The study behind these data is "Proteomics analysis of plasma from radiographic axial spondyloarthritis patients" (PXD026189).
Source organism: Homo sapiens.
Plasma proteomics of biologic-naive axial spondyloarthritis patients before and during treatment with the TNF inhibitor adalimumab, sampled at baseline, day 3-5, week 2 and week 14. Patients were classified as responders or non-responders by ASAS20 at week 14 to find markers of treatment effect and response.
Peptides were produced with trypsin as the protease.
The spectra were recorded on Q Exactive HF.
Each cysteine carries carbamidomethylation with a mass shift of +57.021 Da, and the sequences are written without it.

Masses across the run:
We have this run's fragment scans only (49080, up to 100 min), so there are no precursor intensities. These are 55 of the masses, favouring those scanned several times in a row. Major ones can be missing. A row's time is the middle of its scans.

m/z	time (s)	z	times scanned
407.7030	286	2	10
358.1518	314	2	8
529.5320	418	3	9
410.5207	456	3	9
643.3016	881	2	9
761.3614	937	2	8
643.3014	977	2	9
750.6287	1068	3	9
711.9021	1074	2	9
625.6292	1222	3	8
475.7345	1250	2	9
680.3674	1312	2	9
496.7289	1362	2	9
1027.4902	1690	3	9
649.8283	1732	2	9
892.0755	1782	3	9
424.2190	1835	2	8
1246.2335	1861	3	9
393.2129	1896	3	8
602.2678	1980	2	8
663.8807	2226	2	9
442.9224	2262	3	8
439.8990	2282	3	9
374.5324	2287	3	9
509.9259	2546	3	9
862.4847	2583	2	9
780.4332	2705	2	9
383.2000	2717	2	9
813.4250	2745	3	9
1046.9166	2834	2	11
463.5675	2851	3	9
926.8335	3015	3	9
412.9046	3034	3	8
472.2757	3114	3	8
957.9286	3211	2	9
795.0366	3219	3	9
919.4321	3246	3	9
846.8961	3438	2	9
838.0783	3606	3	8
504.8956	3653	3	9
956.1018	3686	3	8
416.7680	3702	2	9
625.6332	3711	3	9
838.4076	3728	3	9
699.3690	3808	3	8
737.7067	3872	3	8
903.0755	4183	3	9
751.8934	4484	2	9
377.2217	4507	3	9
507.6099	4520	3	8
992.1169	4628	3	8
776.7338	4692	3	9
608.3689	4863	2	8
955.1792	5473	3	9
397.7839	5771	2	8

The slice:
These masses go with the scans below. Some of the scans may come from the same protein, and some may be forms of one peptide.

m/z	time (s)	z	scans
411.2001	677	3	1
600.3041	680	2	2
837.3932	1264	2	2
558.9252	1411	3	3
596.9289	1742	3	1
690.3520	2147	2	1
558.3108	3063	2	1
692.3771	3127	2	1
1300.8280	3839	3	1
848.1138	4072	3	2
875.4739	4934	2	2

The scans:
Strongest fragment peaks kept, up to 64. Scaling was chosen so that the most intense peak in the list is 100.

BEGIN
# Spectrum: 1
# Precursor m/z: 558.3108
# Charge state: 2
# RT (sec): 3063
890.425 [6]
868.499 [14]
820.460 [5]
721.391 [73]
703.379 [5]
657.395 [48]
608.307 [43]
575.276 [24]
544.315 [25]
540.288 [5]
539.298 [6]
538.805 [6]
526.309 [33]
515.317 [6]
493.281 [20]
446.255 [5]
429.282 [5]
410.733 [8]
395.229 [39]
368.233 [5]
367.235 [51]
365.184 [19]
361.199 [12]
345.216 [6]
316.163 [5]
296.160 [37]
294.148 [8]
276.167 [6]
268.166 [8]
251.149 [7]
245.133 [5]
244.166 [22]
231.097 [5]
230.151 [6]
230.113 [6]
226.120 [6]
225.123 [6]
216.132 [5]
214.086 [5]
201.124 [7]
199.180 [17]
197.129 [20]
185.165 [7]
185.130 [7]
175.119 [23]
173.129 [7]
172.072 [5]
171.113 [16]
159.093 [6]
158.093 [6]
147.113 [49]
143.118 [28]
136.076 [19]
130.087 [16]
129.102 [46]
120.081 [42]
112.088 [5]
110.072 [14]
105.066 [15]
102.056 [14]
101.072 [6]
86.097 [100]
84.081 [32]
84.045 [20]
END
Peak labels: y1 +K at 147.113, y2 +M(ox) at 294.148, y3 +A at 365.184, y4 +K at 493.281, y5 +D at 608.307, y6 +L at 721.391, y6²⁺ at 361.199, y7 +V at 820.460, y7²⁺ at 410.733, y8²⁺ +A at 446.255, b2 +(pyro)-QL at 225.123, b3 +A at 296.160, b4 +V at 395.229, y1-H2O at 129.102, y1-NH3 at 130.087, y2-CH4SO at 230.151, y4-CH4SO at 429.282, y6-CH4SO at 657.395, y6-H2O at 703.379, a1 at 84.045, a2 at 197.129, a3 at 268.166, a4 at 367.235, prec-CH4SO²⁺ at 526.309, AV-CO internal at 143.118, AV internal at 171.113, LA internal at 185.130, Imm-K-NH3 at 84.081, Imm-L/I at 86.097, Imm-Q at 101.072
Suggested sequence: (pyro)-QLAVLDKAM(ox)K - very high
Protein: Vitamin K-dependent protein S (PROS1, P07225)

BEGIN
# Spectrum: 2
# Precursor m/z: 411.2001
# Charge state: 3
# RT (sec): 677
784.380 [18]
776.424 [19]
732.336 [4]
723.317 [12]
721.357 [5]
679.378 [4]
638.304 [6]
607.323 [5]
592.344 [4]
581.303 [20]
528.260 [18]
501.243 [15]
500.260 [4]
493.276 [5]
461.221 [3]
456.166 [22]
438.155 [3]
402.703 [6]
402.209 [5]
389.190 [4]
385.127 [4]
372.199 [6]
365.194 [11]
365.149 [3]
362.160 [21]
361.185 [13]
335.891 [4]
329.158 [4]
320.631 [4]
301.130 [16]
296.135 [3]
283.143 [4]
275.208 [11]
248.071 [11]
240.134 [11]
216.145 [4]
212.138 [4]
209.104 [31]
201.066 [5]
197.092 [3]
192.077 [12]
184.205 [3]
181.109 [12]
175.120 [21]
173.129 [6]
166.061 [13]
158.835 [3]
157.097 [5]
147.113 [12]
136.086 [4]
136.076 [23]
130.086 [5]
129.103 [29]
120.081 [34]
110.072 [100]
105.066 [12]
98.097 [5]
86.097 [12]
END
Peak labels: y1 +K at 147.113, y2 +K at 275.208, y3 +W(diox) at 493.276, y4 +V at 592.344, y5 +S at 679.378, y6 +P at 776.424, b2 +AH at 209.104, b3 +S at 296.135, b4 +C at 456.166, b6²⁺ +PS at 320.631, y1-H2O at 129.103, y1-NH3 at 130.086, b4-H2O at 438.155, a2 at 181.109, HSC internal at 385.127, Imm-H at 110.072
Suggested sequence: AHSCPSVW(diox)KK - high
Protein: Vitamin K-dependent protein S (PROS1, P07225)

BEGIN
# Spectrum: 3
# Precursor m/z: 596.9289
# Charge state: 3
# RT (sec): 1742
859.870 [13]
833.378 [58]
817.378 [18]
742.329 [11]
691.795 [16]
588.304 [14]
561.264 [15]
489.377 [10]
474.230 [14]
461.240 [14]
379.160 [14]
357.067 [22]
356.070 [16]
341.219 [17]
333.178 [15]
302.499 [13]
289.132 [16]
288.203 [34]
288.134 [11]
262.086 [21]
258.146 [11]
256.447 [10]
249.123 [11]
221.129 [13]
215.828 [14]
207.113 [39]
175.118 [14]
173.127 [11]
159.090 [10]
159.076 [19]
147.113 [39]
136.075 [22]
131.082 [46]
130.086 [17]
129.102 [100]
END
Peak labels: y1 +K at 147.113, y3 +GE at 333.178, y4 +Q at 461.240, y7 +PGW(diox) at 833.378, y9²⁺ +CK at 561.264, y11²⁺ +CT at 691.795, y12²⁺ +T at 742.329, b2 +AS at 159.076, y1-H2O at 129.102, y1-NH3 at 130.086, y2-H2O at 258.146, b3-H2O at 288.134, a2 at 131.082, Imm-W at 159.090
Suggested sequence: ASFTCTCKPGW(diox)QGEK - high
Protein: Vitamin K-dependent protein S (PROS1, P07225)

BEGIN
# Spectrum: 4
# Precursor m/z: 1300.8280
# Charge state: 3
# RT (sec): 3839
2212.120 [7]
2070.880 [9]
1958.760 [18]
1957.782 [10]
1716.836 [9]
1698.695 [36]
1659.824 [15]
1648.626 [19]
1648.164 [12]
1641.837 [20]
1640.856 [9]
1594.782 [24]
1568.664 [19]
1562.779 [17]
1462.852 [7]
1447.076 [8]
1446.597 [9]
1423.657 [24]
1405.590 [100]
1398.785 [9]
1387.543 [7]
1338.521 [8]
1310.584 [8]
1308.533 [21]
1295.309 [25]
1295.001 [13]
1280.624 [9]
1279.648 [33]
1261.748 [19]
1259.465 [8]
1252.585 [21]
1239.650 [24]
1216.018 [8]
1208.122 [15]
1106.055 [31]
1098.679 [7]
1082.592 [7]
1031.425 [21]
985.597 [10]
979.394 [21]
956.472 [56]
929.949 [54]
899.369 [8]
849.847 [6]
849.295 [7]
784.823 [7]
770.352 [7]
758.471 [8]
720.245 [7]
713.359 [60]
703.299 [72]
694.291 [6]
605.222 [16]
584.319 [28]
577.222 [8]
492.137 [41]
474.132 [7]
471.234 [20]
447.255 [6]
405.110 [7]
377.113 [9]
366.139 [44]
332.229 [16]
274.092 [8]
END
Peak labels: y3 +GKK at 332.229, y4 +D at 447.255, y6 +YC at 770.352, y8 +TC at 1031.425, y11 +GGY at 1308.533, y12 +P at 1405.590, y12²⁺ at 703.299, y13 +Y at 1568.664, y13²⁺ at 784.823, y22²⁺ at 1338.521, y24²⁺ +SE at 1446.597, y27²⁺ +DEC at 1648.626, b3 +SCE at 377.113, b4 +D at 492.137, b5 +I at 605.222, b6 +D at 720.245, b7 +E at 849.295, y12-H2O²⁺ at 694.291, b4-H2O at 474.132, CED internal at 405.110
Suggested sequence: SCEDIDECSENM(ox)CAQLCVN(deam)YPGGYTCYCDGKK - very low; else SCEDIDECSENM(ox)CAQ(deam)LCVNYPGGYTCYCDGKK - very low; else SCEDIDECSEN(deam)M(ox)CAQLCVNYPGGYTCYCDGKK - very low; else SCEDIDECSEN(deam)MCAQLCVNYP(ox)GGYTCYCDGKK - very low
Protein: Vitamin K-dependent protein S (PROS1, P07225)

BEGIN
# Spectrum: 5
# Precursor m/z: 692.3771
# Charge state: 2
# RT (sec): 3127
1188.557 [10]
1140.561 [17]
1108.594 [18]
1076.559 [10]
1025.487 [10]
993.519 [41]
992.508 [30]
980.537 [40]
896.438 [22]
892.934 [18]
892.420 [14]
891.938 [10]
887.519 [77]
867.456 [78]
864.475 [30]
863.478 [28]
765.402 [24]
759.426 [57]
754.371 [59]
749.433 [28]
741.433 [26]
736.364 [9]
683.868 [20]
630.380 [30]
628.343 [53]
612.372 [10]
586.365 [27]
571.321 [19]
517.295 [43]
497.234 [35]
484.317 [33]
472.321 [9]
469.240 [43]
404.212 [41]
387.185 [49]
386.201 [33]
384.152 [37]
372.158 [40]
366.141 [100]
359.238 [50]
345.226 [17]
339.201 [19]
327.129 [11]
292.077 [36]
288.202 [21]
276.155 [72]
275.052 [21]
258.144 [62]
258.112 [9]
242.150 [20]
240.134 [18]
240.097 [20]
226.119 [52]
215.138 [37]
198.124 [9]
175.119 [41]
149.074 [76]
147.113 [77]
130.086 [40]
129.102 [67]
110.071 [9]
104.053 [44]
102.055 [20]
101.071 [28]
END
Peak labels: y1 +K at 147.113, y2 +E at 276.155, y3 +Q at 404.212, y4 +I at 517.295, y5 +I at 630.380, y6 +E at 759.426, y7 +K at 887.519, b3 +(pyro)-QGA at 240.097, b4 +S at 327.129, b5 +G at 384.152, b6 +I at 497.234, b8 +KE at 754.371, b9 +I at 867.456, b10 +I at 980.537, b11 +Q at 1108.594, y1-H2O at 129.102, y1-NH3 at 130.086, y2-H2O at 258.144, y3-H2O at 386.201, y3-NH3 at 387.185, y5-H2O at 612.372, y12-NH3²⁺ at 628.343, b5-H2O at 366.141, b8-H2O at 736.364, a6 at 469.240, prec-NH3²⁺ at 683.868, IQ internal at 242.150, Imm-Q at 101.071, Imm-E at 102.055
Suggested sequence: (pyro)-QGASGIKEIIQEK - very high
Protein: Vitamin K-dependent protein S (PROS1, P07225)

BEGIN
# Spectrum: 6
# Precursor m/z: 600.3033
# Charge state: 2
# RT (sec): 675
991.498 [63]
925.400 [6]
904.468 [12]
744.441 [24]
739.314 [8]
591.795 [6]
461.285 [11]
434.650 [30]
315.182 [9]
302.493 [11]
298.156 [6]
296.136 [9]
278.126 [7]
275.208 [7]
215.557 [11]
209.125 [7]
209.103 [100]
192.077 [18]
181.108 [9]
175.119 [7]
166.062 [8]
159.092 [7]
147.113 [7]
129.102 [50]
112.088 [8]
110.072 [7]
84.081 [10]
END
Against scan 2, the neutral mass is about 31.99 Da lighter. The peaks in common include that scan's b2, b3, y1 and y2. Shifted by that mass: scan 2's y3 to 461.285, y6 to 744.441.
Peak labels: y1 +K at 147.113, y2 +K at 275.208, y3 +W at 461.285, y6 +PSV at 744.441, y7 +C at 904.468, y8 +S at 991.498, b2 +AH at 209.103, b3 +S at 296.136, b7 at 739.314, b8 +W at 925.400, y1-H2O at 129.102, b3-H2O at 278.126, a2 at 181.108, prec-NH3²⁺ at 591.795, WK internal at 315.182, Imm-K-NH3 at 84.081, Imm-H at 110.072, Imm-W at 159.092
Suggested sequence: AHSCPSVWKK - very high
Protein: Vitamin K-dependent protein S (PROS1, P07225)

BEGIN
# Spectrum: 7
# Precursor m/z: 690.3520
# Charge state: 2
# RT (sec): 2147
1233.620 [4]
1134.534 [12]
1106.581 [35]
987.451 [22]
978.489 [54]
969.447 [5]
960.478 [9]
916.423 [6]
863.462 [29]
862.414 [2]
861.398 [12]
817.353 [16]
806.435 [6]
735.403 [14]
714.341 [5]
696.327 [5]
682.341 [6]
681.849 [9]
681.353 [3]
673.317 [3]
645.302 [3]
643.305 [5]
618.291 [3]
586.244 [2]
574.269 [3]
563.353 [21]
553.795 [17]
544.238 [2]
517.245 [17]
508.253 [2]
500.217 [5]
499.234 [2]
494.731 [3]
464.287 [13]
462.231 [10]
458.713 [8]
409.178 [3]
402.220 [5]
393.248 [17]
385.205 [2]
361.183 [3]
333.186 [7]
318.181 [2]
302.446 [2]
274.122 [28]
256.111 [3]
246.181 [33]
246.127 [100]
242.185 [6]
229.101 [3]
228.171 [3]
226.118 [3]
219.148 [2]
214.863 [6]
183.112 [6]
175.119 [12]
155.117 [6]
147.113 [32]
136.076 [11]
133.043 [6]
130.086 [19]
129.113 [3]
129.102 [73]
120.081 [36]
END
Peak labels: y1 +K at 147.113, y2 +V at 246.181, y3 +F at 393.248, y4 +A at 464.287, y5 +V at 563.353, y7 +GD at 735.403, y8 +A at 806.435, y9 +G at 863.462, y10 +D at 978.489, y11 +K at 1106.581, y11²⁺ at 553.795, b2 +CL at 274.122, b3 +K at 402.220, b4 +D at 517.245, b5 +G at 574.269, b6 +A at 645.302, b8 +GD at 817.353, b8²⁺ at 409.178, b9 +V at 916.423, b9²⁺ at 458.713, b10 +A at 987.451, b11 +F at 1134.534, y1-H2O at 129.102, y1-NH3 at 130.086, y2-H2O at 228.171, y10-H2O at 960.478, b2-H2O at 256.111, b4-H2O at 499.234, b4-NH3 at 500.217, b10-H2O at 969.447, a1 at 133.043, a2 at 246.127, prec-H2O²⁺ at 681.353, LK internal at 242.185, VAF internal at 318.181, Imm-F at 120.081
Suggested sequence: CLKDGAGDVAFVK - very high
Protein: Serotransferrin (TF, P02787)

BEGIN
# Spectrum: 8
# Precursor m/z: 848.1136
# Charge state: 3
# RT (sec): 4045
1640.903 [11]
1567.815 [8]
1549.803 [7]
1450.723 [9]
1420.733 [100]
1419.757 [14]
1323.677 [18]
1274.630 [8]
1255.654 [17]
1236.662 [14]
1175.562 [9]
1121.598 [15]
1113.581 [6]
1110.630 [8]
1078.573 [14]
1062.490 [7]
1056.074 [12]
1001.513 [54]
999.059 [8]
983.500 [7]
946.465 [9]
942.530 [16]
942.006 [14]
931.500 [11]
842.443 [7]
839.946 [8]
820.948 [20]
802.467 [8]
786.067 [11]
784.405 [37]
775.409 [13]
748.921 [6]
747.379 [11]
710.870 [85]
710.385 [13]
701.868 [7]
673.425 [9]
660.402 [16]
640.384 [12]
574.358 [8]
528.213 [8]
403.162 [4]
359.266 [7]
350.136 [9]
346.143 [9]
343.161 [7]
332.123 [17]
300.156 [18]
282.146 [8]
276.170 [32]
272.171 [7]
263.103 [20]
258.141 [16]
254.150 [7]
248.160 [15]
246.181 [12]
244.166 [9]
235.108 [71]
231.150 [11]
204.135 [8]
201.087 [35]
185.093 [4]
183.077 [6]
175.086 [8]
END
Peak labels: y2 +TK at 248.160, y6 at 660.402, y7 +N(deam) at 775.409, y9 +PE at 1001.513, y15 at 1640.903, y15²⁺ at 820.948, y17²⁺ +NK at 942.006, y19²⁺ +DI at 1056.074, y20²⁺ +M at 1121.598, b2 +EA at 201.087, b3 +V at 300.156, y9-H2O at 983.500, b2-H2O at 183.077, b3-H2O at 282.146, b5-H2O at 528.213, DIN internal at 343.161, VMD internal at 346.143, PGPLFK internal at 640.384
Suggested sequence: EAVMDINKPGPLFKPEN(deam)GLLETK isolated at M+1 - high
Protein: Vitamin K-dependent protein S (PROS1, P07225)

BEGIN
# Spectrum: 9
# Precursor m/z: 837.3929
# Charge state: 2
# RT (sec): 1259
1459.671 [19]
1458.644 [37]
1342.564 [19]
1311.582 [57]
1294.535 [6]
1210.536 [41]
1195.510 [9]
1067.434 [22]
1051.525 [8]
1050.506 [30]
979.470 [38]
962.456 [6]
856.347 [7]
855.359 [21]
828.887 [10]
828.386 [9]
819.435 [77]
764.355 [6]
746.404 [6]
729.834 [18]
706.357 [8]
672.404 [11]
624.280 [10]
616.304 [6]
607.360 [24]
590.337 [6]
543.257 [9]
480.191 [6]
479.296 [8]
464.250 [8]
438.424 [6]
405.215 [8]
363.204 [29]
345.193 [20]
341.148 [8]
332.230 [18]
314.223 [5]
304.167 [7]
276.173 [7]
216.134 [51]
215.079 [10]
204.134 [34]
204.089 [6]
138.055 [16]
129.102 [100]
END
Peak labels: y2 +GK at 204.134, y3 +K at 332.230, y4 +F at 479.296, y5 +Q at 607.360, y7 +PD at 819.435, y8 +C at 979.470, y9 +A at 1050.506, y10 +C at 1210.536, y11 +T at 1311.582, y12 +F at 1458.644, y12²⁺ at 729.834, b2 +SK at 216.134, b3 +F at 363.204, b4 +T at 464.250, b5 +C at 624.280, b7 +AC at 855.359, b9 +PD at 1067.434, b10 +Q at 1195.510, b11 +F at 1342.564, b13²⁺ +KG at 764.355, y1-H2O at 129.102, y5-NH3 at 590.337, y8-NH3 at 962.456, y11-NH3 at 1294.535, b3-H2O at 345.193, prec-H2O²⁺ at 828.386, prec-NH3²⁺ at 828.887, KF internal at 276.173, PDQ internal at 341.148, FTCA internal at 480.191
Suggested sequence: SKFTCACPDQFKGK - very high
Protein: Factor VII-activating protease (HABP2, Q14520)

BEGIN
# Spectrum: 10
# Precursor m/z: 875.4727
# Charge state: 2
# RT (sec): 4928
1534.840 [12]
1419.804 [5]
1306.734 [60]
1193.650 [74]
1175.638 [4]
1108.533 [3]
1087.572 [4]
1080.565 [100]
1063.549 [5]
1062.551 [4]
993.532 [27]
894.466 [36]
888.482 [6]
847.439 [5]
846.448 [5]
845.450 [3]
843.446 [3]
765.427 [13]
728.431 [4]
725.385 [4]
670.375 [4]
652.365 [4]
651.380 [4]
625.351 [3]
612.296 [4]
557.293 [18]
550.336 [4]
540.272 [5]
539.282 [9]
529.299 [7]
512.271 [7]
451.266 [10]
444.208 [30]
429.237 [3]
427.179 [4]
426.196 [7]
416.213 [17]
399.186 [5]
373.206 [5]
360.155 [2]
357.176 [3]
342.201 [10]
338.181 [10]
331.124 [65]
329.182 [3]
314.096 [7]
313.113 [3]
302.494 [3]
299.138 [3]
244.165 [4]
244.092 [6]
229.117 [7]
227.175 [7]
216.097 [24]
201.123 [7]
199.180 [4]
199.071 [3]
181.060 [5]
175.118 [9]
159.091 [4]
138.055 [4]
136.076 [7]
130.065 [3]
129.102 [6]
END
Peak labels: y1 +R at 175.118, y2 +Y at 338.181, y3 +I at 451.266, y4 +V at 550.336, y5 +T at 651.380, y6 +N at 765.427, y7 +E at 894.466, y8 +V at 993.532, y9 +S at 1080.565, y10 +L at 1193.650, y11 +L at 1306.734, y12 +I at 1419.804, y13 +D at 1534.840, b2 +SQ at 216.097, b3 +D at 331.124, b4 +I at 444.208, b5 +L at 557.293, b6 +L at 670.375, y9-H2O at 1062.551, y9-NH3 at 1063.549, y10-H2O at 1175.638, b2-NH3 at 199.071, b3-H2O at 313.113, b3-NH3 at 314.096, b4-H2O at 426.196, b4-NH3 at 427.179, b5-H2O at 539.282, b6-H2O at 652.365, a4 at 416.213, a5 at 529.299, IL-CO internal at 199.180, LS internal at 201.123, IL internal at 227.175, DI internal at 229.117, QD internal at 244.092, DIL internal at 342.201, QDI internal at 357.176, LSVE internal at 429.237, Imm-Y at 136.076
Suggested sequence: SQDILLSVENTVIYR - very high
Protein: Vitamin K-dependent protein S (PROS1, P07225)

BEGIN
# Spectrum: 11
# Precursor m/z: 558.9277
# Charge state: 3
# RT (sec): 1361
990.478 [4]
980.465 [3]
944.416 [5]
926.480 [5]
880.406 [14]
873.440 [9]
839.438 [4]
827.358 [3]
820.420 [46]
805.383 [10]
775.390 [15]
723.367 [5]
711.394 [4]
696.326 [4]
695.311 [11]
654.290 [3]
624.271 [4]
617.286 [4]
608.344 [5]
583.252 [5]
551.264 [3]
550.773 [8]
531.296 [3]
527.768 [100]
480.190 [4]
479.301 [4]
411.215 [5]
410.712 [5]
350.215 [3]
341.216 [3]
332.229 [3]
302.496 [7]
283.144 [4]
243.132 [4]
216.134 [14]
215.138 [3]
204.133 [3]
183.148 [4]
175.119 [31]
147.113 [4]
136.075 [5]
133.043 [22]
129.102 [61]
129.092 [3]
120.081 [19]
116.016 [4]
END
Against scan 9, this peptide measures about 0.99 Da heavier. Recurring here: scan 9's b2, b5, y2, y3 and y4. Moved by the same mass: scan 9's y5 to 608.344, y7 to 820.420, y8 to 980.465.
Peak labels: y1 +K at 147.113, y2 +G at 204.133, y3 +K at 332.229, y4 +F at 479.301, y5 +Q(deam) at 608.344, y6 +D at 723.367, y7 +P at 820.420, y7²⁺ at 410.712, y8 +C at 980.465, b2 +SK at 216.134, b5 +FTC at 624.271, b6 +A at 695.311, y1-H2O at 129.102, FTCA internal at 480.190, Imm-F at 120.081, Imm-C(cam) at 133.043, y7²⁺ iso1 at 411.215
Suggested sequence: SKFTCACPDQ(deam)FKGK - very high
Protein: Factor VII-activating protease (HABP2, Q14520)

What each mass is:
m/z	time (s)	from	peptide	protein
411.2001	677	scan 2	AHSCPSVW(diox)KK	PROS1
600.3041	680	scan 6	AHSCPSVWKK	PROS1
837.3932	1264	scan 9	SKFTCACPDQFKGK	HABP2
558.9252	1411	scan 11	SKFTCACPDQ(deam)FKGK	HABP2
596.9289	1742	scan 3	ASFTCTCKPGW(diox)QGEK	PROS1
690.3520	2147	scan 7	CLKDGAGDVAFVK	TF
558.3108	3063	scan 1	(pyro)-QLAVLDKAM(ox)K	PROS1
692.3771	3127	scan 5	(pyro)-QGASGIKEIIQEK	PROS1
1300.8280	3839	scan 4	SCEDIDECSENM(ox)CAQLCVN(deam)YPGGYTCYCDGKK (site uncertain)	PROS1
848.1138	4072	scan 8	EAVMDINKPGPLFKPEN(deam)GLLETK isolated at M+1	PROS1
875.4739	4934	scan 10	SQDILLSVENTVIYR	PROS1

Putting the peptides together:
- Scans 1, 2, 3, 4, 5, 6, 8 and 10: 7 peptides of Vitamin K-dependent protein S (PROS1, P07225). These scans cover residues 139-153, 240-271, 402-424, 458-470, 547-561, 603-612 and 663-672 of its 676 residues.